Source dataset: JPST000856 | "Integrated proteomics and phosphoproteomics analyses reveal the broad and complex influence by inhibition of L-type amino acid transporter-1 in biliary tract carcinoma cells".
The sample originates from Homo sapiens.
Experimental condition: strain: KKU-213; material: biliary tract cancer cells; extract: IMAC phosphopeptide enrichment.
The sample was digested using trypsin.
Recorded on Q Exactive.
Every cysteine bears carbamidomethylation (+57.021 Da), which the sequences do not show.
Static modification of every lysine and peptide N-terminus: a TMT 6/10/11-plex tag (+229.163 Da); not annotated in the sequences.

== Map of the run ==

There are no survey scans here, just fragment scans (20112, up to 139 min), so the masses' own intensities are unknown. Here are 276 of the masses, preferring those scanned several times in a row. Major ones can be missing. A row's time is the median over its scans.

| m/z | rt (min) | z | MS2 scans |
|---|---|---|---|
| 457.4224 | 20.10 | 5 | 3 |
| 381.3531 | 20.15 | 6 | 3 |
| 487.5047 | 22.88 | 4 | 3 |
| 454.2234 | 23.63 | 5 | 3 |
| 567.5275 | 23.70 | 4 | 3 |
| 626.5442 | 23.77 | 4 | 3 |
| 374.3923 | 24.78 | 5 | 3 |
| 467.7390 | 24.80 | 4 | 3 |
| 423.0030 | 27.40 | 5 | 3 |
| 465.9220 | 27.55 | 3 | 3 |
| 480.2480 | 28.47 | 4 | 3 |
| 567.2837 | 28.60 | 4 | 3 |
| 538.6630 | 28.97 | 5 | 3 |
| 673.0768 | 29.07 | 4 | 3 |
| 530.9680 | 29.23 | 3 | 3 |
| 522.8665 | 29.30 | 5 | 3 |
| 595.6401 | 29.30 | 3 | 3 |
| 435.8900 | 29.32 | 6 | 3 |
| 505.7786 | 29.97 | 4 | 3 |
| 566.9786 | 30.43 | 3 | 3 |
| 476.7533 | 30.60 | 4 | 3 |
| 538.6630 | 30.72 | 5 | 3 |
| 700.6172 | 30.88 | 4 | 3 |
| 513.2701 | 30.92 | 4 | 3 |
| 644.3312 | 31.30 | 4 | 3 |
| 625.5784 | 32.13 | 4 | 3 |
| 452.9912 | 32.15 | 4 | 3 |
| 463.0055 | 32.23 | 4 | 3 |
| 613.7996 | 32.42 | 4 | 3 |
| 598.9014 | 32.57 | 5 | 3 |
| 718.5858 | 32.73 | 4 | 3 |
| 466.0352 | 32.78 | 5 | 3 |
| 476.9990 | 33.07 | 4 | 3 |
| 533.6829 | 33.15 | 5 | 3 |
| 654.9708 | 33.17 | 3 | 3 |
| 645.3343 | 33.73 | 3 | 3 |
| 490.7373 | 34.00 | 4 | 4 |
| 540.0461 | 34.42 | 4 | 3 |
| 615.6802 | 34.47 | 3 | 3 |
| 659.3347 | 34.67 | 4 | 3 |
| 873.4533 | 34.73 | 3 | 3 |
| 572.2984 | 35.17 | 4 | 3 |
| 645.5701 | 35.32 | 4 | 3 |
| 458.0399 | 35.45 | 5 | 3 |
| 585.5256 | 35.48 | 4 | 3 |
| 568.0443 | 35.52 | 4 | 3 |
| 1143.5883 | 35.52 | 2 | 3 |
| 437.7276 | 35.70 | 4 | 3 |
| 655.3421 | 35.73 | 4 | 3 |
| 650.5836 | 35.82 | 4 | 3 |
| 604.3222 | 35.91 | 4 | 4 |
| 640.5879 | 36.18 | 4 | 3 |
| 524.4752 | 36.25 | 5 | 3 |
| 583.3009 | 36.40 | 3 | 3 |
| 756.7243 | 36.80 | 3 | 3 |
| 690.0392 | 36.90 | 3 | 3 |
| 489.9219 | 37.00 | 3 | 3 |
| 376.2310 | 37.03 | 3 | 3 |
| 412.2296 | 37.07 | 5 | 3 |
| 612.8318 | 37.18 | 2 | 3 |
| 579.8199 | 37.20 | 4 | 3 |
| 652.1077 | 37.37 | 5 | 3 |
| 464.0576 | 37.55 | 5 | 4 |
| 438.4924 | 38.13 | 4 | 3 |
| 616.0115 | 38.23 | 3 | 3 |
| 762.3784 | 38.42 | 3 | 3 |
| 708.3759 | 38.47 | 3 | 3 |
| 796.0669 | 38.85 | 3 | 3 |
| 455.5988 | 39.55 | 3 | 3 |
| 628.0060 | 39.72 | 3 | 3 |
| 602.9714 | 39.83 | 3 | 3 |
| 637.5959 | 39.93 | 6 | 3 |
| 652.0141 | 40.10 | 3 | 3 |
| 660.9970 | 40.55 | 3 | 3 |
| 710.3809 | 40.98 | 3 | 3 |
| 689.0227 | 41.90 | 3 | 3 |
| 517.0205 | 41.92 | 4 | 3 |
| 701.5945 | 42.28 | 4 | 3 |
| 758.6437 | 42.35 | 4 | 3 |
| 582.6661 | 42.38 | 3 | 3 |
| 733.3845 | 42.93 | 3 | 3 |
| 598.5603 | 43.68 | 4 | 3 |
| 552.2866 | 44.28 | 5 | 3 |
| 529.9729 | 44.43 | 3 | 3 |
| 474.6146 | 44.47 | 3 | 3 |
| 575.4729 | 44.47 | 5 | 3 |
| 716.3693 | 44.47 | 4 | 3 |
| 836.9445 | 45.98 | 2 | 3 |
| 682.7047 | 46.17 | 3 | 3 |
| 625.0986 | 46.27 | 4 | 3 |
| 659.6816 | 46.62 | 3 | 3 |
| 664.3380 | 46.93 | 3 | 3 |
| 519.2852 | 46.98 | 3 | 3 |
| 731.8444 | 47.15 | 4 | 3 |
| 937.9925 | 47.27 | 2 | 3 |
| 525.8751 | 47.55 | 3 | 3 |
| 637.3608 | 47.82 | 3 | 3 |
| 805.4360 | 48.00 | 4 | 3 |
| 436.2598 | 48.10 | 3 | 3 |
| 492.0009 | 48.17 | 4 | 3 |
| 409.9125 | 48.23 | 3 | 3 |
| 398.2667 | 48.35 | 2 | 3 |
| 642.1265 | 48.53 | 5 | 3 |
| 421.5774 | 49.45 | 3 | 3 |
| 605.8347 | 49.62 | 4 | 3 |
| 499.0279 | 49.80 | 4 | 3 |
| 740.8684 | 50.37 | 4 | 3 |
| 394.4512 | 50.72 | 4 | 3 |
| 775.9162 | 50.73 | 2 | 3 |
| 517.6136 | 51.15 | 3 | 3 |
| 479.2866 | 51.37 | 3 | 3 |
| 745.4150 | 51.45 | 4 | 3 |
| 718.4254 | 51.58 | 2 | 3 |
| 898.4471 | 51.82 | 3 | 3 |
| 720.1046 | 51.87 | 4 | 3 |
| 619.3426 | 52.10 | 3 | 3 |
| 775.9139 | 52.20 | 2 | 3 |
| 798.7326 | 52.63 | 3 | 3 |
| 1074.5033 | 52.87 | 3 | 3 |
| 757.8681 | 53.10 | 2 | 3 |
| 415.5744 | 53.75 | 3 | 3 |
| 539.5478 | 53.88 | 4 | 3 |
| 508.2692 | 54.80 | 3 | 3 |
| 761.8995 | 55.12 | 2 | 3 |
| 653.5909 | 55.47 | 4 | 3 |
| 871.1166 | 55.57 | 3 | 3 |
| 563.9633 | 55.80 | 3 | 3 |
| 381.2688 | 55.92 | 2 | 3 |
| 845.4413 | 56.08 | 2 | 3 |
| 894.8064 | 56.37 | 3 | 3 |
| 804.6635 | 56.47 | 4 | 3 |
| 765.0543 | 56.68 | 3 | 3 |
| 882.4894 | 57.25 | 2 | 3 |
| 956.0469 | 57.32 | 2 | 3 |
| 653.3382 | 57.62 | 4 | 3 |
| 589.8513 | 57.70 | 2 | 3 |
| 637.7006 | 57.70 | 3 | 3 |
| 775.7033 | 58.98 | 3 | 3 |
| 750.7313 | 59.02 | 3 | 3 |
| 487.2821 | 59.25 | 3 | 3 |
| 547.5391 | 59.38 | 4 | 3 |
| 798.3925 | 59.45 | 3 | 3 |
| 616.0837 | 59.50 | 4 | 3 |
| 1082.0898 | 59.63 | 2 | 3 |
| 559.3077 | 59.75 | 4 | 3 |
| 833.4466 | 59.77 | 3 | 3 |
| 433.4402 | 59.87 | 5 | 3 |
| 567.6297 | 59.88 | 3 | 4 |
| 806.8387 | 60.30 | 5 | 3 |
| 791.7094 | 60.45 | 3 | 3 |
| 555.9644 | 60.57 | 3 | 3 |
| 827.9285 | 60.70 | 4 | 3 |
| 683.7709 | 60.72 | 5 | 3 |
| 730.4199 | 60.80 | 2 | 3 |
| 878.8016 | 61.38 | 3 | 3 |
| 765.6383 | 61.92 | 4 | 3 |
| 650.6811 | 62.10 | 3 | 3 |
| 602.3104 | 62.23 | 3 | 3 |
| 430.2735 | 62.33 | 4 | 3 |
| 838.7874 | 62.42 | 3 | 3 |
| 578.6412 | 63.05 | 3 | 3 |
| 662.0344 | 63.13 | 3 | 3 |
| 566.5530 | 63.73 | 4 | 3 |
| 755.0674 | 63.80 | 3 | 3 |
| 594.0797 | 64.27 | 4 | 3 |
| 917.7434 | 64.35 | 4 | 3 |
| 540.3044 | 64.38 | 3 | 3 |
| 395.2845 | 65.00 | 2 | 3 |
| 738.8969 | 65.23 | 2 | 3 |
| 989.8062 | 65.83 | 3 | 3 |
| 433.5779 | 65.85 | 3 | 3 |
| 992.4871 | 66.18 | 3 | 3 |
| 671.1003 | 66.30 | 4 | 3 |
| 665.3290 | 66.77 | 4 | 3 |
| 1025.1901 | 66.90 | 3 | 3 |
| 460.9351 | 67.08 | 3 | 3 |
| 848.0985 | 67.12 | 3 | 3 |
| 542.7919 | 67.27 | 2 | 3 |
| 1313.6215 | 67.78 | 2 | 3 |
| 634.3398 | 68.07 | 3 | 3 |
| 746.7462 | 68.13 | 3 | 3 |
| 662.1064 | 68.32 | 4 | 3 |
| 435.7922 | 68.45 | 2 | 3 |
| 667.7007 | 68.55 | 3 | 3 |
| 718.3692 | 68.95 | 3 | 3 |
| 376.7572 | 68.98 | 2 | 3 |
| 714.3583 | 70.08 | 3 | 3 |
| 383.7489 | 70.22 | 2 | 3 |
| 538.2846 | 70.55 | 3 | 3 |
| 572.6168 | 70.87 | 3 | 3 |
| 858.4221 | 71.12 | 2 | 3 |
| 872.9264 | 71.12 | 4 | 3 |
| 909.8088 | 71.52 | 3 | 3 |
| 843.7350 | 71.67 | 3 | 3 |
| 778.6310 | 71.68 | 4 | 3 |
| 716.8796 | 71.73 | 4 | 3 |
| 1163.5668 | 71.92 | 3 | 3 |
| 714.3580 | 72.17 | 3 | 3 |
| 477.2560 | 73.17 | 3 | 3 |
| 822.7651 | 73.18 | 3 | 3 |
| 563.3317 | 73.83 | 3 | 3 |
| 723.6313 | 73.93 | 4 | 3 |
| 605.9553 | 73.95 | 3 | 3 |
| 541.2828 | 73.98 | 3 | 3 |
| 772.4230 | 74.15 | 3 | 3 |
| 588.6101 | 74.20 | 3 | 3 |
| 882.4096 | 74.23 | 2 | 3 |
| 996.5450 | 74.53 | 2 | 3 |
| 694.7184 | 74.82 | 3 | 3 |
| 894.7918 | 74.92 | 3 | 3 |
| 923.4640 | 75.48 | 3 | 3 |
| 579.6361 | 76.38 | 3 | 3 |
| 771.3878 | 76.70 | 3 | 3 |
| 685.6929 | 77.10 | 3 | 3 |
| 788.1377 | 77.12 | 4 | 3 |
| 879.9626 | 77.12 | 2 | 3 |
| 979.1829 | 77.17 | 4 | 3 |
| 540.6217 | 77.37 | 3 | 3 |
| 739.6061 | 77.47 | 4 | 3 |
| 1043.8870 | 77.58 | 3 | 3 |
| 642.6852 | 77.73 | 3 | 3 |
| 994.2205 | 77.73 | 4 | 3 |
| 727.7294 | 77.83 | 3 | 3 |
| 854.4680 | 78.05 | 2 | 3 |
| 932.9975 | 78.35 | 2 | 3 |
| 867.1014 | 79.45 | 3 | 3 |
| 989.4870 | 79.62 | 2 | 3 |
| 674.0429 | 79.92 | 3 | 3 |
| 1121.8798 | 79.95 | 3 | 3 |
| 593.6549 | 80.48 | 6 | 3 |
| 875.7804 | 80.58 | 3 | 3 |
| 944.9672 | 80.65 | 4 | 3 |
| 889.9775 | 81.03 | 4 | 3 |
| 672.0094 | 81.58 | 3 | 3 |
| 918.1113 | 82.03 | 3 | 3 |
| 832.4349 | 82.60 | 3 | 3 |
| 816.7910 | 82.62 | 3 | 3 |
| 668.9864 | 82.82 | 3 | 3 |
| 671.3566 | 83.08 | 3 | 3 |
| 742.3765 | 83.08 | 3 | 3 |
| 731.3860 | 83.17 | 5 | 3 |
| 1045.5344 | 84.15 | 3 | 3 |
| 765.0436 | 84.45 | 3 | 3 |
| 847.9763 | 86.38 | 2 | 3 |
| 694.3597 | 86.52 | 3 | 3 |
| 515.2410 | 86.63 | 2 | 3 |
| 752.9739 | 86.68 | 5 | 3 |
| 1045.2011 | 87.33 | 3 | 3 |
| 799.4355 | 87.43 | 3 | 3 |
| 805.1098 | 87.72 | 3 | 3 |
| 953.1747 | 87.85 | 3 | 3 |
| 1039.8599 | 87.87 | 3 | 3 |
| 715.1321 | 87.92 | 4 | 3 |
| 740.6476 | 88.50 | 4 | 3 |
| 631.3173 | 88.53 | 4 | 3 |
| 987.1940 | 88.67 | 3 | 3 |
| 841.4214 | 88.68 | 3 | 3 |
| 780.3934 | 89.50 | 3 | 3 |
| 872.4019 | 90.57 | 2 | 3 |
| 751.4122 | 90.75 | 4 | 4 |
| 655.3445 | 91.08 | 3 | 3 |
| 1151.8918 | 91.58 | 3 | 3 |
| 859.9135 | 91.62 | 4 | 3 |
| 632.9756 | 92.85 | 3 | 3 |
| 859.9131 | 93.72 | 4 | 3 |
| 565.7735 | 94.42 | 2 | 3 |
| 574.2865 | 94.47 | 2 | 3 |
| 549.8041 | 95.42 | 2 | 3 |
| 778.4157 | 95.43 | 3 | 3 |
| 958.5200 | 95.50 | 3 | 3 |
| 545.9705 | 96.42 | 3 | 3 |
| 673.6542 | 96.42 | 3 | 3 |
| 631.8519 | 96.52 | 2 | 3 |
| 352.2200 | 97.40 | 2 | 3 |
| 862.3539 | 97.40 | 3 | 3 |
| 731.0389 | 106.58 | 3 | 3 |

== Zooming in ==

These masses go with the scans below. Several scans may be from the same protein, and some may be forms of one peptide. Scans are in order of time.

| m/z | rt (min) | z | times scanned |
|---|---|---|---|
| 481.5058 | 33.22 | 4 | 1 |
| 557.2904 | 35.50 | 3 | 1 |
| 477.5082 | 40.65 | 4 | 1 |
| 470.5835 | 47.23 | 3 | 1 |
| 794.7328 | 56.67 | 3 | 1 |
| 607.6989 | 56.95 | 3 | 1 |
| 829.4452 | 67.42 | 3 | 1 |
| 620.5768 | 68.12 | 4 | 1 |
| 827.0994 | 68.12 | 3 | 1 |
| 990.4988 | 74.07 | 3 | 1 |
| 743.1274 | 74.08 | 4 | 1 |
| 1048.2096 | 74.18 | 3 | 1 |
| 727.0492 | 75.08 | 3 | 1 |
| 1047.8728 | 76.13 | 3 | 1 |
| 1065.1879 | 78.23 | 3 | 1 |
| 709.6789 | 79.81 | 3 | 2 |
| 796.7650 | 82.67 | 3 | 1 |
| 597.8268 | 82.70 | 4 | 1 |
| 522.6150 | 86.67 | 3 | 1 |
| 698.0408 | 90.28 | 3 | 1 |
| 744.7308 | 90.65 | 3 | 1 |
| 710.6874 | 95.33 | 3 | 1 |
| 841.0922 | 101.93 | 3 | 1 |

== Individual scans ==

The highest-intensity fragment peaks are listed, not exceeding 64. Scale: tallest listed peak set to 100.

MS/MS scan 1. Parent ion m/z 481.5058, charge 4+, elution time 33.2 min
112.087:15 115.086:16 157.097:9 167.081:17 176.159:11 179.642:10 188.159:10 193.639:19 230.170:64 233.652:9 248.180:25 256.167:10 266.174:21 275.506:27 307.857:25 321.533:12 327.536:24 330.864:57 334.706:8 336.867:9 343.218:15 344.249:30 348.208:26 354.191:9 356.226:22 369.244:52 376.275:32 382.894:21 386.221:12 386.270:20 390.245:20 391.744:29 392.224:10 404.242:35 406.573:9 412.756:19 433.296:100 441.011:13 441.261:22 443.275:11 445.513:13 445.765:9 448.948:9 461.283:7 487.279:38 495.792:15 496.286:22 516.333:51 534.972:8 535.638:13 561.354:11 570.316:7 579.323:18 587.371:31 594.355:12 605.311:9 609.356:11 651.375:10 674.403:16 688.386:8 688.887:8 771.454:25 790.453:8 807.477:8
Peptide: RPAGGRPS[+79.9663]PSAM[+15.9949]GK
Match probability: 95%
Other contenders: -
From: La-related protein 4B (LARP4B, Q92615)
Fragment matches: y1 at 376.28; y2 at 433.30; y4 at 651.38; b1 at 386.27; b1^2 at 193.64; b5^2 at 334.71; b6^2 at 412.76; b6^3 at 275.51; b7^2 at 461.28; b7^3 at 307.86; y3-64 at 516.33; y4-64 at 587.37; y5-64 at 674.40; y6-64 at 771.45; y9-98^2 at 579.32; b2-17^2 at 233.65; b4-17 at 594.36; b6-17 at 807.48; b6-17^2 at 404.24; b8-98^2 at 495.79; imm R-17 at 112.09; tag ion at 230.17

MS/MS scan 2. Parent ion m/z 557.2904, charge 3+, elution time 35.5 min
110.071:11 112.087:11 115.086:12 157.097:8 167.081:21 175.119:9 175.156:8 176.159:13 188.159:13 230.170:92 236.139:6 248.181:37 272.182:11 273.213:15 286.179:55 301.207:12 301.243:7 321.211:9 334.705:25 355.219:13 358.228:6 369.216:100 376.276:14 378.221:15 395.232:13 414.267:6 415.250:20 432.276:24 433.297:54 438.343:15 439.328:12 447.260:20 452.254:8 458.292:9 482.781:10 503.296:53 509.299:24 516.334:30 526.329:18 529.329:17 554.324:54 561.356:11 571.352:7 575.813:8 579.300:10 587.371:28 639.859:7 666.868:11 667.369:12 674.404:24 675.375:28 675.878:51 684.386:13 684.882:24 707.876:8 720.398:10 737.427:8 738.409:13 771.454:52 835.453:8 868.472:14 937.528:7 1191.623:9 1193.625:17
Compared with scan 1, this peptide measures about 253.14 Da lighter. Recurring here: that scan's y1 and y2. Shifted by that mass, divided by the ion's charge: that scan's b6^2 to 286.18 (b4^2 here), b7^2 to 334.71 (b5^2 here).
Peptide: AGGRPS[+79.9663]PSAM[+15.9949]GK
Match probability: 98%
Other contenders: -
From: La-related protein 4B (LARP4B, Q92615)
Fragment matches: y1 at 376.28; y2 at 433.30; y6 at 835.45; b1 at 301.21; b2 at 358.23; b3 at 415.25; b4 at 571.35; b4^2 at 286.18; b5^2 at 334.71; y3-64 at 516.33; y4-64 at 587.37; y5-64 at 674.40; y6-64 at 771.45; b4-17 at 554.32; b6-98 at 737.43; b6-98^2 at 369.22; a1 at 273.21; imm R-17 at 112.09; tag ion at 230.17

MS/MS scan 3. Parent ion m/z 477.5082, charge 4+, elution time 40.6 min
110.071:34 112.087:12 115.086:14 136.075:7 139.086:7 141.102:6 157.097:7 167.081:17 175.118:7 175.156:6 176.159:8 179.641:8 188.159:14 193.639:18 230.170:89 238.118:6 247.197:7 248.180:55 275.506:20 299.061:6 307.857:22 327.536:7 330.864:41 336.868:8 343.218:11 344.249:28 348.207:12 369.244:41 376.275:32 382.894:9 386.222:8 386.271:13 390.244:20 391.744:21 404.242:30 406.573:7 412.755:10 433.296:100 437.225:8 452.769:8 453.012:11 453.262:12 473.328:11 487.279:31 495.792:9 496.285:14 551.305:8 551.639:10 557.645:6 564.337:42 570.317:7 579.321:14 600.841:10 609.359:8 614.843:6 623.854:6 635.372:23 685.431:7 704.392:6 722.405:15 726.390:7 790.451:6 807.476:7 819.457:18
Against scan 1, the neutral mass is about 15.99 Da lighter. The peaks in common include scan 1's b1, b1^2, b6^2, b6^3, b7^3, y1 and y2. Moved by the same mass: that scan's y4 to 635.37.
Peptide: RPAGGRPS[+79.9663]PSAMGK
Match probability: 99%
Other contenders: -
From: La-related protein 4B (LARP4B, Q92615)
Fragment matches: y1 at 376.28; y2 at 433.30; y3 at 564.34; y4 at 635.37; y5 at 722.41; y6 at 819.46; b1 at 386.27; b1^2 at 193.64; b6^2 at 412.76; b6^3 at 275.51; b7^3 at 307.86; y5-18 at 704.39; b6-17 at 807.48; b6-17^2 at 404.24; b7-17^2 at 452.77; b8-98^2 at 495.79; p-98^4 at 453.01; imm R-17 at 112.09; tag ion at 230.17; p-98^4 13C at 453.26

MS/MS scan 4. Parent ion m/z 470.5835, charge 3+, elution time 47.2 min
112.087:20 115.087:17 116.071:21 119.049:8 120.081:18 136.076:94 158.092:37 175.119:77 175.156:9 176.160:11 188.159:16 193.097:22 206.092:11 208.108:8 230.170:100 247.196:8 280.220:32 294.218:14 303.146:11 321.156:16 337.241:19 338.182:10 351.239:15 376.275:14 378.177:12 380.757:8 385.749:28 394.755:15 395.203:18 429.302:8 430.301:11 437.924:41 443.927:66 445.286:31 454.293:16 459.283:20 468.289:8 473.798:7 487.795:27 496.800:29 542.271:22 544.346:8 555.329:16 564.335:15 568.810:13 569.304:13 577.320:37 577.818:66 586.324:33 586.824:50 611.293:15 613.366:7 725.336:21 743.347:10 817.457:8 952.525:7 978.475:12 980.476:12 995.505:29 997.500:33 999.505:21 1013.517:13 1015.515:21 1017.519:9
Peptide: KNS[+79.9663]FGYR
Match probability: 99%
Other contenders: -
From: La-related protein 4B (LARP4B, Q92615)
Fragment matches: y1 at 175.12; y2 at 338.18; y3 at 395.20; y4 at 542.27; b1^2 at 294.22; b2^2 at 351.24; y1-17 at 158.09; y2-17 at 321.16; y3-17 at 378.18; y5-98 at 611.29; y6-98 at 725.34; b3-98^2 at 385.75; b4-98^2 at 459.28; b5-98^2 at 487.80; p-98^3 at 437.92; imm R-17 at 112.09; imm F at 120.08; imm Y at 136.08; tag ion at 230.17

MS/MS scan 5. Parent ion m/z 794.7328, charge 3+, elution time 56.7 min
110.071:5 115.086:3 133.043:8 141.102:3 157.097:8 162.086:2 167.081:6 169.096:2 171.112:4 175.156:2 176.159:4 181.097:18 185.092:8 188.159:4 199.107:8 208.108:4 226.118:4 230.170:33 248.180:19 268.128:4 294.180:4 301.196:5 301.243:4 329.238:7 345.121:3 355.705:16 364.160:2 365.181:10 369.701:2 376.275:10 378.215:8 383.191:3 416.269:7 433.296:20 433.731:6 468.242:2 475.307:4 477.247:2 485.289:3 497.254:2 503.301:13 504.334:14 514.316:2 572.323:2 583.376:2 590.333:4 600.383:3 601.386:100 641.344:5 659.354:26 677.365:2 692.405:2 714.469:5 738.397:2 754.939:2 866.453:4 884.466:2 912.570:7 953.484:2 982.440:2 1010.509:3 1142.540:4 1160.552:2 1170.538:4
Peptide: VSSSS[+79.9663]PQSGCPSPTIPAGK
Match probability: 65%
Other contenders: VSSSSPQSGCPS[+79.9663]PTIPAGK (confidence 20%); VSSSSPQS[+79.9663]GCPSPTIPAGK (confidence 5%)
Positional isomers that this scan does not fully resolve.
From: Putative Polycomb group protein ASXL2 (ASXL2, Q76L83)
Fragment matches (first sequence): y1 at 376.28; y2 at 433.30; y3 at 504.33; y4 at 601.39; y4^2 at 301.20; y5 at 714.47; y7 at 912.57; b1 at 329.24; b2 at 416.27; b3 at 503.30; b4 at 590.33; b7 at 982.44; y4-18 at 583.38; b3-18 at 485.29; b4-18 at 572.32; b5-98 at 659.35; b7-98 at 884.47; a1 at 301.24; a3 at 475.31; int(PA-28) at 141.10; int(PS-28) at 157.10; int(PS-18) at 167.08; int(PA) at 169.10; int(PT-28) at 171.11; int(PT-18) at 181.10; int(PS) at 185.09; int(PT) at 199.11; int(PQ) at 226.12; int(CPS) at 345.12; int(PSPT) at 383.19; imm C(cam) at 133.04; tag ion at 230.17

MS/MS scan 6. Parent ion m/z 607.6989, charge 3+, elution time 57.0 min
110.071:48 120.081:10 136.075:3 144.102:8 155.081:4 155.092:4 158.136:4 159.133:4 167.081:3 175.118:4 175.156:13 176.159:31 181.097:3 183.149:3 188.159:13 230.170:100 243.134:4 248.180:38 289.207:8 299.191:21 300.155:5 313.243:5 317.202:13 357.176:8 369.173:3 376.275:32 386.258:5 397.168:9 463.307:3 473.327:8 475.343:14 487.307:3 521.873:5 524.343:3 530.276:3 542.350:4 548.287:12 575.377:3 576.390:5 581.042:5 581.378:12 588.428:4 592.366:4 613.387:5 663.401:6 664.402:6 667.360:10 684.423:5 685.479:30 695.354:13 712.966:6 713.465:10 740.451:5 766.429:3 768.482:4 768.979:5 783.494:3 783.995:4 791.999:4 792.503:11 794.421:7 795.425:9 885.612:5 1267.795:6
Peptide: S[+79.9663]PGVEKPIVK
Match probability: 99%
Other contenders: -
From: Putative Polycomb group protein ASXL2 (ASXL2, Q76L83)
Fragment matches: y1 at 376.28; y2 at 475.34; y3 at 588.43; y4 at 685.48; y5^2 at 521.87; y9^2 at 712.97; b1 at 397.17; a1 at 369.17; tag ion at 230.17; y9^2 13C at 713.47

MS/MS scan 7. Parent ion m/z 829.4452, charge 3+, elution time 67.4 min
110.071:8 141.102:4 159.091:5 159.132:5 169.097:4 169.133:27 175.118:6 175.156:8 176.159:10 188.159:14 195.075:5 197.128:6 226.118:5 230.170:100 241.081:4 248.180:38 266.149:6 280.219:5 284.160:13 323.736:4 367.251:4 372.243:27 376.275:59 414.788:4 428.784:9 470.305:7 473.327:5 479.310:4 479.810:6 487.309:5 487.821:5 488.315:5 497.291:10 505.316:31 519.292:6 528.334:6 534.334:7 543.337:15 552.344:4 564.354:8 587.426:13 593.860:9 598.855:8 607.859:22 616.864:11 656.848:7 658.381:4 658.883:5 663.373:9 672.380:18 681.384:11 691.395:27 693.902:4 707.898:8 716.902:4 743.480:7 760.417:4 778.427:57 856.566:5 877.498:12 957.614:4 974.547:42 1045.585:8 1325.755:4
Peptide: KSS[+79.9663]LTQEEAPVSWEK
Match probability: 75%
Other contenders: KS[+79.9663]SLTQEEAPVSWEK (confidence 20%)
Positional isomers that this scan does not fully resolve.
From: Putative Polycomb group protein ASXL2 (ASXL2, Q76L83)
Fragment matches (first sequence): y1 at 376.28; y2 at 505.32; y3 at 691.40; y4 at 778.43; y5 at 877.50; y6 at 974.55; y7 at 1045.59; b1 at 587.43; b7^2 at 656.85; y2-18 at 487.31; y4-18 at 760.42; b3-98 at 743.48; b3-98^2 at 372.24; b4-98 at 856.57; b4-98^2 at 428.78; b5-98 at 957.61; b5-98^2 at 479.31; b5-18^2 at 519.29; b6-98^2 at 543.34; b7-98^2 at 607.86; b8-98^2 at 672.38; b9-98^2 at 707.90; int(AP-28) at 141.10; int(AP) at 169.10; int(PV-28) at 169.13; int(PV) at 197.13; int(PVS-18) at 266.15; int(PVS) at 284.16; imm W at 159.09; tag ion at 230.17

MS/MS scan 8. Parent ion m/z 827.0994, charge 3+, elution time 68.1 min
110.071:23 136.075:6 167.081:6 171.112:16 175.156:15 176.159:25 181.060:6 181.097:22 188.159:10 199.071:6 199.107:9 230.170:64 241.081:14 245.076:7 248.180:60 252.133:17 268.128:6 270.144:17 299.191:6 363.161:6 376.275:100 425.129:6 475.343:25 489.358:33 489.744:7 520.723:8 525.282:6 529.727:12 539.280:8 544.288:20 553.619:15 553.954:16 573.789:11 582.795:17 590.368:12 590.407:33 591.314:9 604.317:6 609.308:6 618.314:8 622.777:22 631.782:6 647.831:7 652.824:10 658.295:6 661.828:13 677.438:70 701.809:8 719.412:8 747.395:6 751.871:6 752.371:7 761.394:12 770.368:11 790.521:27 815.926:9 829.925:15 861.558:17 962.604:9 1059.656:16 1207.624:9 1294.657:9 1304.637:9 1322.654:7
Peptide: S[+79.9663]GRDYSTVSASPTALSTLK
Match probability: 65%
Other contenders: SGRDYS[+79.9663]TVSASPTALSTLK (confidence 20%); SGRDYST[+79.9663]VSASPTALSTLK (confidence 15%)
Positional isomers that this scan does not fully resolve.
From: Rho guanine nucleotide exchange factor 5 (ARHGEF5, Q12774)
Fragment matches (first sequence): y1 at 376.28; y2 at 489.36; y3 at 590.41; y4 at 677.44; y5 at 790.52; y6 at 861.56; y7 at 962.60; y8 at 1059.66; b4^2 at 363.16; b9^2 at 631.78; b7-98^2 at 489.74; b7-18^2 at 529.73; b8-98^2 at 539.28; b9-98^2 at 582.80; b9-18^2 at 622.78; b10-98^2 at 618.31; b10-18^2 at 658.30; b11-98 at 1322.65; b11-98^2 at 661.83; b11-18^2 at 701.81; int(PT-28) at 171.11; int(PT-18) at 181.10; int(PT) at 199.11; int(PTA-18) at 252.13; int(PTA) at 270.14; imm Y at 136.08; tag ion at 230.17

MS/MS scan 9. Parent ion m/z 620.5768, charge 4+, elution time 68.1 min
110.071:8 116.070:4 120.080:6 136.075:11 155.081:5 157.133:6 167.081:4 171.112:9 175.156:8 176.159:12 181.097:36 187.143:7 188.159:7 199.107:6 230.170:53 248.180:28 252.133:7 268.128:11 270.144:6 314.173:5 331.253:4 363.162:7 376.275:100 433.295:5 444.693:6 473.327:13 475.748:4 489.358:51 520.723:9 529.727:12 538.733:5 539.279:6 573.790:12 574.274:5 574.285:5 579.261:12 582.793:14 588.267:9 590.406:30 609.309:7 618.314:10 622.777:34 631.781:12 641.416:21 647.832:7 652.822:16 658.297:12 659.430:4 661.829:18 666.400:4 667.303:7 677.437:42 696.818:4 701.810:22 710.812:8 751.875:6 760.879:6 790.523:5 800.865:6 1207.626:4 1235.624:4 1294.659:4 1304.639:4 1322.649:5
Peptide: S[+79.9663]GRDYSTVSASPTALSTLK
Match probability: 98%
Other contenders: -
From: Rho guanine nucleotide exchange factor 5 (ARHGEF5, Q12774)
Fragment matches: y1 at 376.28; y2 at 489.36; y3 at 590.41; y4 at 677.44; y5 at 790.52; b4^2 at 363.16; b5^2 at 444.69; b7^2 at 538.73; b8^2 at 588.27; b9^2 at 631.78; b10^2 at 667.30; b11^2 at 710.81; y4-18 at 659.43; b4-98^2 at 314.17; b7-18^2 at 529.73; b8-98^2 at 539.28; b8-18^2 at 579.26; b9-98^2 at 582.79; b9-18^2 at 622.78; b10-98 at 1235.62; b10-98^2 at 618.31; b10-18^2 at 658.30; b11-98 at 1322.65; b11-98^2 at 661.83; b11-18^2 at 701.81; b13-98^2 at 760.88; b13-18^2 at 800.87; int(PT-28) at 171.11; int(PT-18) at 181.10; int(PT) at 199.11; int(PTA-18) at 252.13; int(PTA) at 270.14; imm Y at 136.08; tag ion at 230.17

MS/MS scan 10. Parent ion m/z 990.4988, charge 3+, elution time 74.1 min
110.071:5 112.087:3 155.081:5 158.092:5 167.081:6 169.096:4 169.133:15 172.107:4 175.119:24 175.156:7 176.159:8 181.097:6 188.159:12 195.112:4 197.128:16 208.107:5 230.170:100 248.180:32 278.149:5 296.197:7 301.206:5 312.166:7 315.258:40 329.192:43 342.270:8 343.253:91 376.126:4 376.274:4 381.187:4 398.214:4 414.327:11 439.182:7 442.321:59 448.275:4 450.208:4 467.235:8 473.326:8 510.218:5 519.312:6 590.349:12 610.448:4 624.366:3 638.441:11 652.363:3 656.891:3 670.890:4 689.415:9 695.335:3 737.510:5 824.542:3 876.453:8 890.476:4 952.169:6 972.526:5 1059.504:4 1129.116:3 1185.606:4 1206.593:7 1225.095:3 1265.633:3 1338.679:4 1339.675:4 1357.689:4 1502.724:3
Peptide: IVPVVSQSECKEEALQMSS[+79.9663]PGR
Match probability: 85%
Other contenders: -
From: Putative Polycomb group protein ASXL2 (ASXL2, Q76L83)
Fragment matches: y1 at 175.12; y3 at 329.19; b1 at 343.25; b2 at 442.32; b4 at 638.44; b5 at 737.51; b6 at 824.54; b13^2 at 972.53; y1-17 at 158.09; y3-17 at 312.17; y4-98 at 398.21; a1 at 315.26; a2 at 414.33; a4 at 610.45; int(PG) at 155.08; int(VP-28) at 169.13; int(VP) at 197.13; int(VPV) at 296.20; imm R-17 at 112.09; tag ion at 230.17

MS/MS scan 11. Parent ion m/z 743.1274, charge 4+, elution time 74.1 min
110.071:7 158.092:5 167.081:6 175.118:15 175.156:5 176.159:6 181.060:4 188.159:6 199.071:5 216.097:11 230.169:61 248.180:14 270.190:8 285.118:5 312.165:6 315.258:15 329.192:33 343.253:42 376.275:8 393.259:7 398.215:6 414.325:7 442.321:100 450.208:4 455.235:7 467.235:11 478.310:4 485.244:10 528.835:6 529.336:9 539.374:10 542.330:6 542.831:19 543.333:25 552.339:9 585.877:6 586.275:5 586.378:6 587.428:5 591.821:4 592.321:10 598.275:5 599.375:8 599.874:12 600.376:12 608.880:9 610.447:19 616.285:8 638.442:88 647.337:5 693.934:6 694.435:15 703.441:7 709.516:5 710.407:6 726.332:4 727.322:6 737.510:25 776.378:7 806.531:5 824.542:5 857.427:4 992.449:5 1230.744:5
The same neutral mass as scan 10, in a different charge state and at about the same time. Recurring here: scan 10's b1, b2, b4, b5, b6, y1 and y3.
Peptide: IVPVVSQSECKEEALQMSS[+79.9663]PGR
Match probability: 95%
Other contenders: -
From: Putative Polycomb group protein ASXL2 (ASXL2, Q76L83)
Fragment matches: y1 at 175.12; y3 at 329.19; b1 at 343.25; b2 at 442.32; b3 at 539.37; b4 at 638.44; b5 at 737.51; b6 at 824.54; y1-17 at 158.09; y3-17 at 312.17; y4-98 at 398.22; y5-98 at 485.24; y6-98 at 616.29; y8-98 at 857.43; b6-18 at 806.53; a1 at 315.26; a2 at 414.33; a4 at 610.45; a5 at 709.52; int(SQ) at 216.10; int(ECK) at 647.34; int(ECKE) at 776.38; tag ion at 230.17

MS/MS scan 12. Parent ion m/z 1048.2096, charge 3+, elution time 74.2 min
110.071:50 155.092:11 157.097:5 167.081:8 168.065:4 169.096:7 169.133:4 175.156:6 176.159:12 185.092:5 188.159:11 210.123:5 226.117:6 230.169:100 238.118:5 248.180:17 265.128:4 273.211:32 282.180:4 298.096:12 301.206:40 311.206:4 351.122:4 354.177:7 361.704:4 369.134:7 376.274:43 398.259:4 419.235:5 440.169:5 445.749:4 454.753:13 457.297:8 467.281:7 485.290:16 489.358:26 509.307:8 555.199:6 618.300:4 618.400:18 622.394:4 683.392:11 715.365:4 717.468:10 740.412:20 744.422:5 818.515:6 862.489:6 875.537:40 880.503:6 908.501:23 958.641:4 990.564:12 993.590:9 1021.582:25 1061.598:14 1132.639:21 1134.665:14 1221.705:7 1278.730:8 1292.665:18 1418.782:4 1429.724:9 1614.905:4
Peptide: APSPTGPALISGAS[+79.9663]PVHCAADGTVELK at M+1
Match probability: 98%
Other contenders: -
From: Putative Polycomb group protein ASXL2 (ASXL2, Q76L83)
Fragment matches: y1 at 376.27; y2 at 489.36; y3 at 618.40; y4 at 717.47; y5 at 818.52; y6 at 875.54; y7 at 990.56; y8 at 1061.60; y9 at 1132.64; y10 at 1292.67; y11 at 1429.72; y11^2 at 715.37; b1 at 301.21; b2 at 398.26; b3 at 485.29; b5 at 683.39; b6 at 740.41; b8 at 908.50; b9 at 1021.58; b10 at 1134.67; b11 at 1221.71; b12 at 1278.73; b3-18 at 467.28; b14-98 at 1418.78; b16-98 at 1614.91; a1 at 273.21; a3 at 457.30; a8 at 880.50; a9 at 993.59; int(PS-28) at 157.10; int(PS-18) at 167.08; int(PA) at 169.10; int(PS) at 185.09; int(GPA) at 226.12; int(PAL) at 282.18; int(HC) at 298.10; int(HCA) at 369.13; int(HCAA) at 440.17; imm H at 110.07; tag ion at 230.17

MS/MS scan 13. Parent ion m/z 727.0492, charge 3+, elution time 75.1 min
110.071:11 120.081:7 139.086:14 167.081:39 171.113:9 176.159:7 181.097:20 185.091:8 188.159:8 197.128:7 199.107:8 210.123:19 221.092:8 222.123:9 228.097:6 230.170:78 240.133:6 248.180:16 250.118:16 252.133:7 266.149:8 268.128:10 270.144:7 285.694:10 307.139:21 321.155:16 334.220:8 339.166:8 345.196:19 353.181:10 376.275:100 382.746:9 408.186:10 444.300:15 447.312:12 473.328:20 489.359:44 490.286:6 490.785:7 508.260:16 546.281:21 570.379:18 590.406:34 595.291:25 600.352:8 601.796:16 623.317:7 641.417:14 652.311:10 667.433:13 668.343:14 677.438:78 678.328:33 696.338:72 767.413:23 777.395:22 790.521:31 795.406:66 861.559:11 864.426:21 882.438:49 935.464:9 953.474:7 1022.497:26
Relative to scan 9, this peptide measures about 300.15 Da lighter. The peaks in common include scan 9's y1, y2, y3, y4 and y5.
Peptide: DYSTVSAS[+79.9663]PTALSTLK
Match probability: 95%
Other contenders: DYSTVSASPT[+79.9663]ALSTLK (confidence 5%)
Positional isomers that this scan does not fully resolve.
From: Rho guanine nucleotide exchange factor 5 (ARHGEF5, Q12774)
Fragment matches (first sequence): y1 at 376.28; y2 at 489.36; y3 at 590.41; y4 at 677.44; y5 at 790.52; y6 at 861.56; b1 at 345.20; b2 at 508.26; b3 at 595.29; b4 at 696.34; b5 at 795.41; b6 at 882.44; b7 at 953.47; b4-18 at 678.33; b5-18 at 777.40; b6-18 at 864.43; b7-18 at 935.46; b8-98 at 1022.50; a4 at 668.34; a5 at 767.41; int(PT-28) at 171.11; int(PT-18) at 181.10; int(PT) at 199.11; int(PTA-18) at 252.13; int(PTA) at 270.14; tag ion at 230.17

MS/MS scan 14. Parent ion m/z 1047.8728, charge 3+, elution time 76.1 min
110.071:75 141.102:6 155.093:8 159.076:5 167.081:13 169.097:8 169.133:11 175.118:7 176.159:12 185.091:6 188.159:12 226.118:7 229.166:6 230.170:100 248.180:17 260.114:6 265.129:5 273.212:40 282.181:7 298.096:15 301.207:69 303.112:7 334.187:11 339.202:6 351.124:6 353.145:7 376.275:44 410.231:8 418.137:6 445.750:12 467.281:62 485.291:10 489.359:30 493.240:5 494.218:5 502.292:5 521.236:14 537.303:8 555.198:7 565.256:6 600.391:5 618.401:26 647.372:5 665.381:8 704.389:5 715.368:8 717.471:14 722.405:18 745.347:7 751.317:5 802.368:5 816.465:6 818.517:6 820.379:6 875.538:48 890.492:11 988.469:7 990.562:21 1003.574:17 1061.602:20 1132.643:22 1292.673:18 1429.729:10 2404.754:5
Peptide: APS[+79.9663]PTGPALISGASPVHCAADGTVELK
Match probability: 98%
Other contenders: -
From: Putative Polycomb group protein ASXL2 (ASXL2, Q76L83)
Fragment matches: y1 at 376.28; y2 at 489.36; y3 at 618.40; y4 at 717.47; y5 at 818.52; y6 at 875.54; y7 at 990.56; y8 at 1061.60; y9 at 1132.64; y10 at 1292.67; y11^2 at 715.37; b1 at 301.21; b3 at 565.26; b6 at 820.38; b8 at 988.47; b13 at 1429.73; y3-18 at 600.39; b3-98 at 467.28; b5-98 at 665.38; b5-18 at 745.35; b6-98 at 722.41; b6-18 at 802.37; b8-98 at 890.49; b9-98 at 1003.57; a1 at 273.21; int(PA-28) at 141.10; int(TG) at 159.08; int(SP-18) at 167.08; int(PA) at 169.10; int(SP) at 185.09; int(GPA) at 226.12; int(PAL) at 282.18; int(HC) at 298.10; int(CAA) at 303.11; int(PVH) at 334.19; int(GPAL) at 339.20; int(CAAD) at 418.14; int(PVHC) at 494.22; int(PTGPAL) at 537.30; imm H at 110.07; tag ion at 230.17

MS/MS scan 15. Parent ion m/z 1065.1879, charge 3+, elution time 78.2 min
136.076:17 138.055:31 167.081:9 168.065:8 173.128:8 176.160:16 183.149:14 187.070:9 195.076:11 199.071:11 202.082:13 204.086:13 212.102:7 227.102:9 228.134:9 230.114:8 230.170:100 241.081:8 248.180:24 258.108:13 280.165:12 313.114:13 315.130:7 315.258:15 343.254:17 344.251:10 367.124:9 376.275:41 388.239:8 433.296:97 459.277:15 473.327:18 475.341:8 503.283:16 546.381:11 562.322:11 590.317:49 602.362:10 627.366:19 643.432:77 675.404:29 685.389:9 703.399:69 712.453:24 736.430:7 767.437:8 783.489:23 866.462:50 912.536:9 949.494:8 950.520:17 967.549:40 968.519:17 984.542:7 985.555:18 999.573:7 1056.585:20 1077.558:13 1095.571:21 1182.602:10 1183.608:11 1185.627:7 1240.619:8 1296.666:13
Peptide: ICSIYTQSGENSLVQEGSEAS[+79.9663]PIGK at M+1
Match probability: 99%
Other contenders: -
From: Ribosomal biogenesis protein LAS1L (LAS1L, Q9Y4W2)
Fragment matches: y1 at 376.28; y2 at 433.30; y3 at 546.38; y4 at 643.43; b1 at 343.25; b2 at 503.28; b3 at 590.32; b4 at 703.40; b5 at 866.46; b7 at 1095.57; b8 at 1182.60; y5-98 at 712.45; y6-98 at 783.49; y7-98 at 912.54; y8-98 at 999.57; y9-98 at 1056.59; y10-98 at 1185.63; b4-18 at 685.39; b6-18 at 949.49; b7-18 at 1077.56; a1 at 315.26; a3 at 562.32; a4 at 675.40; int(GE) at 187.07; int(NS) at 202.08; int(TQ-18) at 212.10; int(VQ) at 228.13; int(TQ) at 230.11; int(QE) at 258.11; int(QEG) at 315.13; imm Y at 136.08; tag ion at 230.17; b8 13C at 1183.61

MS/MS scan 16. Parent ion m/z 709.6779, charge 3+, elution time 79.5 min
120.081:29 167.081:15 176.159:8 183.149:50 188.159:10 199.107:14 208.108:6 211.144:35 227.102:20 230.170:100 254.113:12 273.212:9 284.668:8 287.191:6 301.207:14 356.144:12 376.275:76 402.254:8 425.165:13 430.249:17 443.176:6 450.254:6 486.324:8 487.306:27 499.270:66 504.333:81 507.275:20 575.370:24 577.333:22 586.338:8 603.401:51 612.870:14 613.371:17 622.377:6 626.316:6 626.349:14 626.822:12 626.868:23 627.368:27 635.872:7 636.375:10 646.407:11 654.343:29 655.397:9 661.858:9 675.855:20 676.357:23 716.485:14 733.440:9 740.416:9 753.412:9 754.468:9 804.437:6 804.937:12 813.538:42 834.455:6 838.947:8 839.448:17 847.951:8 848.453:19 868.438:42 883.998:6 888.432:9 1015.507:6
Peptide: GYGFVDFDS[+79.9663]PSAAQK
Match probability: 98%
Other contenders: -
From: RNA-binding motif, single-stranded-interacting protein 2 (RBMS2, Q15434)
Fragment matches: y1 at 376.28; y2 at 504.33; y3 at 575.37; y4 at 646.41; y5 at 733.44; b1 at 287.19; b2 at 450.25; b3 at 507.28; b4 at 654.34; b5 at 753.41; b6 at 868.44; b7 at 1015.51; y2-18 at 486.32; y2-17 at 487.31; a4 at 626.35; imm F at 120.08; tag ion at 230.17

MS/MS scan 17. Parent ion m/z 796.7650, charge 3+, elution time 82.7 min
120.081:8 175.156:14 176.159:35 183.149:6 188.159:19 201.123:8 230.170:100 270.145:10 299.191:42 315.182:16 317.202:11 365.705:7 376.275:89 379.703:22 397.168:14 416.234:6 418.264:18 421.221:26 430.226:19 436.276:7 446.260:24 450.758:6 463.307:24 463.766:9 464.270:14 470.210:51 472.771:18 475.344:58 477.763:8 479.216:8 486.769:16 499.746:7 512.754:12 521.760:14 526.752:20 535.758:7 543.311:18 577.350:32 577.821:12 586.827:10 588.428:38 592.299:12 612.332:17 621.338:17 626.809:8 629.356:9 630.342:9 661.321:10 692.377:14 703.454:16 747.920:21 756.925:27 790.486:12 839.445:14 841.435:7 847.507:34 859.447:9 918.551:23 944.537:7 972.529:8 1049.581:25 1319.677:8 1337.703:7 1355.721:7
Peptide: RSSS[+79.9663]ETILSSLAGSDIVK
Match probability: 65%
Other contenders: RSS[+79.9663]SETILSSLAGSDIVK (confidence 20%); RS[+79.9663]SSETILSSLAGSDIVK (confidence 10%)
Positional isomers that this scan does not fully resolve.
From: Cerebellar degeneration-related protein 2 (CDR2, Q01850)
Fragment matches (first sequence): y1 at 376.28; y2 at 475.34; y3 at 588.43; y4 at 703.45; y5 at 790.49; y6 at 847.51; y7 at 918.55; b6^2 at 479.22; b7^2 at 535.76; b8^2 at 592.30; b3-17 at 543.31; b4-98 at 629.36; b4-98^2 at 315.18; b5-98^2 at 379.70; b6-98 at 859.45; b6-98^2 at 430.23; b6-18^2 at 470.21; b7-98 at 972.53; b7-98^2 at 486.77; b7-18^2 at 526.75; b9-98^2 at 586.83; b9-18^2 at 626.81; b10-98^2 at 630.34; int(LS) at 201.12; tag ion at 230.17

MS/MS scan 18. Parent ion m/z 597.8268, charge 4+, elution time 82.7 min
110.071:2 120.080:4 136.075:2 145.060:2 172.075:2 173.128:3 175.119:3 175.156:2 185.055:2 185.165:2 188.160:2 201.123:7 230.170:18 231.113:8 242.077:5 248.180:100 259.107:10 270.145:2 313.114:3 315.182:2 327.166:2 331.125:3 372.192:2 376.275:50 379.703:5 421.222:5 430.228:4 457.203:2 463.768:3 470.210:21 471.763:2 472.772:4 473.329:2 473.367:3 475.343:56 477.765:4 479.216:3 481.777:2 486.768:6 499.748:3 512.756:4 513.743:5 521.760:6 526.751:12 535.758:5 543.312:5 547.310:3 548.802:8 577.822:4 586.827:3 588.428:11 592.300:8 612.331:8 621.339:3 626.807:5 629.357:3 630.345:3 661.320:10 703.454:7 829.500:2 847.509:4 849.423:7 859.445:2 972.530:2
Peptide: RSSS[+79.9663]ETILSSLAGSDIVK
Match probability: 50%
Other contenders: RSS[+79.9663]SETILSSLAGSDIVK (confidence 25%); RS[+79.9663]SSETILSSLAGSDIVK (confidence 20%)
Positional isomers that this scan does not fully resolve.
From: Cerebellar degeneration-related protein 2 (CDR2, Q01850)
Fragment matches (first sequence): y1 at 376.28; y2 at 475.34; y3 at 588.43; y4 at 703.45; y6 at 847.51; b6^2 at 479.22; b7^2 at 535.76; b8^2 at 592.30; y6-18 at 829.50; b3-17 at 543.31; b4-98 at 629.36; b4-98^2 at 315.18; b5-98^2 at 379.70; b6-98 at 859.45; b6-98^2 at 430.23; b6-18^2 at 470.21; b7-98 at 972.53; b7-98^2 at 486.77; b7-18^2 at 526.75; b9-98^2 at 586.83; b9-18^2 at 626.81; b10-98^2 at 630.35; int(GS) at 145.06; int(LS-28) at 173.13; int(LS) at 201.12; int(AGSD) at 331.13; tag ion at 230.17

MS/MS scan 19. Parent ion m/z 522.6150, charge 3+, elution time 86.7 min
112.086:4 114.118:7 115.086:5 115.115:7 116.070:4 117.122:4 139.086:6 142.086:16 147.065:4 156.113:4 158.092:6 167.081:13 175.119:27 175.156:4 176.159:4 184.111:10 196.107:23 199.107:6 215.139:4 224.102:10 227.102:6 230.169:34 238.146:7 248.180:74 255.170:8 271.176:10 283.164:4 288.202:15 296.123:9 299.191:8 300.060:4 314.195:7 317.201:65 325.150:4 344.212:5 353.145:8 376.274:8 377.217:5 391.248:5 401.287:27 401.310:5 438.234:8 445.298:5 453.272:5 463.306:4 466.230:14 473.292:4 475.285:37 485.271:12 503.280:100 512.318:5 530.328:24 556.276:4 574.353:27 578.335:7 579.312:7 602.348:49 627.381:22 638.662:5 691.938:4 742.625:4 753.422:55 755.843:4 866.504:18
Peptide: SWVIGS[+79.9663]PEILR
Match probability: 99%
Other contenders: -
From: Microtubule-associated serine/threonine-protein kinase 2 (MAST2, Q6P0Q8)
Fragment matches: y1 at 175.12; y2 at 288.20; y3 at 401.29; y4 at 530.33; y5 at 627.38; y5^2 at 314.20; b1 at 317.20; b2 at 503.28; b3 at 602.35; y1-17 at 158.09; y2-17 at 271.18; y4-18 at 512.32; y7-98 at 753.42; y7-98^2 at 377.22; y8-98 at 866.50; b2-18 at 485.27; a2 at 475.29; a3 at 574.35; int(PE-28) at 199.11; int(PE) at 227.10; int(PEIL) at 453.27; imm R-17 at 112.09; tag ion at 230.17

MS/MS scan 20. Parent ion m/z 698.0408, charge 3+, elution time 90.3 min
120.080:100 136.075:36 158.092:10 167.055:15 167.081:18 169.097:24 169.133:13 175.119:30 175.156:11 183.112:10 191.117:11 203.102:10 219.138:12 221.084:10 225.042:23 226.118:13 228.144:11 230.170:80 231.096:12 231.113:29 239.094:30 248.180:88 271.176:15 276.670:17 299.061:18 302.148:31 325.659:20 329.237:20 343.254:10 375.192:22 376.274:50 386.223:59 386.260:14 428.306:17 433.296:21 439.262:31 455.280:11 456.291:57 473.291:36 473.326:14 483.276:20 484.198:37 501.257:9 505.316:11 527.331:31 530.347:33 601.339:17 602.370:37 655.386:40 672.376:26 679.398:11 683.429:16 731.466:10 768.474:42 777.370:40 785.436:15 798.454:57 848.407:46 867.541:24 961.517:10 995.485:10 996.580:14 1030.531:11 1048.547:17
Peptide: SS[+79.9663]PPVAFTEVLQAPAIR
Match probability: 95%
Other contenders: S[+79.9663]SPPVAFTEVLQAPAIR (confidence 5%)
Positional isomers that this scan does not fully resolve.
From: Protein phosphatase 1 regulatory subunit 3F (PPP1R3F, Q6ZSY5)
Fragment matches (first sequence): y1 at 175.12; y4 at 456.29; y5 at 527.33; y6 at 655.39; y7 at 768.47; y8 at 867.54; y9 at 996.58; b2 at 484.20; b5 at 777.37; b6 at 848.41; b7 at 995.49; y1-17 at 158.09; y2-17 at 271.18; y4-17 at 439.26; b2-98 at 386.22; b3-98 at 483.28; b5-98 at 679.40; imm F at 120.08; tag ion at 230.17

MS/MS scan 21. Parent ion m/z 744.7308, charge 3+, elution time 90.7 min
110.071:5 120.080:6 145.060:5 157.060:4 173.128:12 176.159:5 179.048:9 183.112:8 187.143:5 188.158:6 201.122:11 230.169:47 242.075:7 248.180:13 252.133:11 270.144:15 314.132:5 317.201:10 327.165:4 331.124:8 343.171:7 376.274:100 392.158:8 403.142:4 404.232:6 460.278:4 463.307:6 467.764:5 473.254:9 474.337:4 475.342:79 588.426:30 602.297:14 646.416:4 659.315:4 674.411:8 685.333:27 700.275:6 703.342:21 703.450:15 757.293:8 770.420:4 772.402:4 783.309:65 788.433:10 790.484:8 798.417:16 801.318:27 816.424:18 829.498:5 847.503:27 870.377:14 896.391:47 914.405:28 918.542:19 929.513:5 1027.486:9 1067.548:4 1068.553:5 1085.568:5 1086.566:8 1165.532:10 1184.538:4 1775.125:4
Peptide: SSS[+79.9663]ETILSSLAGSDIVK
Match probability: 95%
Other contenders: -
From: Cerebellar degeneration-related protein 2 (CDR2, Q01850)
Fragment matches: y1 at 376.27; y2 at 475.34; y3 at 588.43; y4 at 703.45; y5 at 790.48; y6 at 847.50; y7 at 918.54; b1 at 317.20; b2 at 404.23; b4 at 700.28; b5 at 801.32; b6 at 914.41; b7 at 1027.49; y6-18 at 829.50; b3-98 at 473.25; b4-98 at 602.30; b5-98 at 703.34; b5-18 at 783.31; b6-98 at 816.42; b6-18 at 896.39; b7-98 at 929.51; int(GS) at 145.06; int(LS-28) at 173.13; int(LS-18) at 183.11; int(LS) at 201.12; int(AGSD) at 331.12; tag ion at 230.17

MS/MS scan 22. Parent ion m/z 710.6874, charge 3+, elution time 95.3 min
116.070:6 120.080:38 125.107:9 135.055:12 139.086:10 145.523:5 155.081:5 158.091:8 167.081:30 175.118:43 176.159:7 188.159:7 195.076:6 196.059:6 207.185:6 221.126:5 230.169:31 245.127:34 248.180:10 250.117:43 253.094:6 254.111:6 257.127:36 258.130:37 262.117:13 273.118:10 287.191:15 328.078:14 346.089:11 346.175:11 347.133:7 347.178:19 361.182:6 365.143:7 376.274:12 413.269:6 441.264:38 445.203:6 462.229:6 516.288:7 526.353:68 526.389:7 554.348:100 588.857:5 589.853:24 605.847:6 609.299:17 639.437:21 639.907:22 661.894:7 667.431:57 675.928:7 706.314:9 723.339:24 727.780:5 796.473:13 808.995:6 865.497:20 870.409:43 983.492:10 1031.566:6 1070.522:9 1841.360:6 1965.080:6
Peptide: GPGLLES[+79.9663]PSIFNFTADR
Match probability: 98%
Other contenders: -
From: La-related protein 4B (LARP4B, Q92615)
Fragment matches: y1 at 175.12; y3 at 361.18; y4 at 462.23; y5 at 609.30; y6 at 723.34; y7 at 870.41; y8 at 983.49; y9 at 1070.52; b1 at 287.19; b3 at 441.26; b4 at 554.35; b5 at 667.43; b6 at 796.47; y1-17 at 158.09; y2-17 at 273.12; y4-17 at 445.20; y6-17 at 706.31; b7-98 at 865.50; a3 at 413.27; a4 at 526.35; a5 at 639.44; int(PG) at 155.08; int(FN) at 262.12; imm F at 120.08; tag ion at 230.17

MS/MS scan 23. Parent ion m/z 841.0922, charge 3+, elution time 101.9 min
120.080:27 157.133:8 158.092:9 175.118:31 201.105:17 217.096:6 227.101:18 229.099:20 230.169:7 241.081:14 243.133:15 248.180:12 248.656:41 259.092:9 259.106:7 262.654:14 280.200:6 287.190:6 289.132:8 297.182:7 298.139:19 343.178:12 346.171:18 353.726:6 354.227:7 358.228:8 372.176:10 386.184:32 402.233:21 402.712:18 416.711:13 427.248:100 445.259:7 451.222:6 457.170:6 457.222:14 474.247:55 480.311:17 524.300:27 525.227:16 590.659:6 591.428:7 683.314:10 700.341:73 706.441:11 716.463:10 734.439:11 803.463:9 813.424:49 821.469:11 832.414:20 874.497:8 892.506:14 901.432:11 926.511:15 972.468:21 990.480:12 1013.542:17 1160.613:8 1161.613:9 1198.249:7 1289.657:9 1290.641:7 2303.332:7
Peptide: GAS[+79.9663]PPISAIEEFSIIPEAPMR
Match probability: 99%
Other contenders: -
From: Rho guanine nucleotide exchange factor 5 (ARHGEF5, Q12774) (or a close relative)
Fragment matches: y1 at 175.12; y4 at 474.25; y6 at 700.34; y7 at 813.42; y8 at 926.51; y9 at 1013.54; y10 at 1160.61; y11 at 1289.66; b1 at 287.19; b2 at 358.23; b3 at 525.23; b6 at 832.41; b8 at 990.48; y1-17 at 158.09; y2-17 at 289.13; y3-17 at 386.18; y4-17 at 457.22; y6-17 at 683.31; b3-98 at 427.25; b4-98 at 524.30; b6-98 at 734.44; b7-98 at 821.47; b7-18 at 901.43; b8-98 at 892.51; b8-18 at 972.47; int(PM-28) at 201.11; int(PE) at 227.10; int(PM) at 229.10; int(EE-18) at 241.08; int(IE) at 243.13; int(EE) at 259.09; int(PEA) at 298.14; int(IEE) at 372.18; imm F at 120.08; tag ion at 230.17; y10 13C at 1161.61

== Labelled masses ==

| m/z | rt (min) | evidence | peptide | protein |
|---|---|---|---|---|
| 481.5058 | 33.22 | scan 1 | RPAGGRPS[+79.9663]PSAM[+15.9949]GK | LARP4B |
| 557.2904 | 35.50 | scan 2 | AGGRPS[+79.9663]PSAM[+15.9949]GK | LARP4B |
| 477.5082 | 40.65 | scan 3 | RPAGGRPS[+79.9663]PSAMGK | LARP4B |
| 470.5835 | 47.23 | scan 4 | KNS[+79.9663]FGYR | LARP4B |
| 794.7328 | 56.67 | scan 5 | VSSSS[+79.9663]PQSGCPSPTIPAGK (site uncertain) | ASXL2 |
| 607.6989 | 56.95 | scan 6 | S[+79.9663]PGVEKPIVK | ASXL2 |
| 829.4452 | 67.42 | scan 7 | KSS[+79.9663]LTQEEAPVSWEK (site uncertain) | ASXL2 |
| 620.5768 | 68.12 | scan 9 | S[+79.9663]GRDYSTVSASPTALSTLK | ARHGEF5 |
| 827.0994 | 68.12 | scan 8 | S[+79.9663]GRDYSTVSASPTALSTLK (site uncertain) | ARHGEF5 |
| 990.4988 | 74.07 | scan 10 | IVPVVSQSECKEEALQMSS[+79.9663]PGR | ASXL2 |
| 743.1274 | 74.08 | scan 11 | IVPVVSQSECKEEALQMSS[+79.9663]PGR | ASXL2 |
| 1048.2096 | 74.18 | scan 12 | APSPTGPALISGAS[+79.9663]PVHCAADGTVELK at M+1 | ASXL2 |
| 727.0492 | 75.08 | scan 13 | DYSTVSAS[+79.9663]PTALSTLK (site uncertain) | ARHGEF5 |
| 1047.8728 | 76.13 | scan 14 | APS[+79.9663]PTGPALISGASPVHCAADGTVELK | ASXL2 |
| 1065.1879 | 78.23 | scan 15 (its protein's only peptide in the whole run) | ICSIYTQSGENSLVQEGSEAS[+79.9663]PIGK at M+1 | LAS1L (rests on one peptide) |
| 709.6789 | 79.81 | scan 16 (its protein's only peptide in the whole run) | GYGFVDFDS[+79.9663]PSAAQK | RBMS2 (rests on one peptide) |
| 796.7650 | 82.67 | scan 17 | RSSS[+79.9663]ETILSSLAGSDIVK (site uncertain) | CDR2 |
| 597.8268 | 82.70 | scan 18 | RSSS[+79.9663]ETILSSLAGSDIVK (site uncertain) | CDR2 |
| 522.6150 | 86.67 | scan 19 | SWVIGS[+79.9663]PEILR | MAST2 |
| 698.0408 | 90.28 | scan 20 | SS[+79.9663]PPVAFTEVLQAPAIR (site uncertain) | PPP1R3F |
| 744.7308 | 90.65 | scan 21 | SSS[+79.9663]ETILSSLAGSDIVK | CDR2 |
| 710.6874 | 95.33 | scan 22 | GPGLLES[+79.9663]PSIFNFTADR | LARP4B |
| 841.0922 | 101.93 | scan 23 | GAS[+79.9663]PPISAIEEFSIIPEAPMR | ARHGEF5 (or a close relative) |

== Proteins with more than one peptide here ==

- Scans 1, 2, 3, 4 and 22: 4 peptides of La-related protein 4B (LARP4B, Q92615). These scans cover residues 428-444, 496-502 and 711-724 of its 738 residues.
- Scans 5, 6, 7, 10, 11, 12 and 14: 5 peptides of Putative Polycomb group protein ASXL2 (ASXL2, Q76L83). These scans cover residues 135-153, 422-443, 530-539, 569-583 and 832-858 of its 1435 residues.
- Scans 8, 9, 13 and 23: 3 peptides of Rho guanine nucleotide exchange factor 5 (ARHGEF5, Q12774). These scans cover residues 9-29 and 652-670 of its 1597 residues. 1 of the peptides could also come from a close relative.
- Scans 17, 18 and 21: 2 peptides of Cerebellar degeneration-related protein 2 (CDR2, Q01850). These scans cover residues 308-325 of its 454 residues.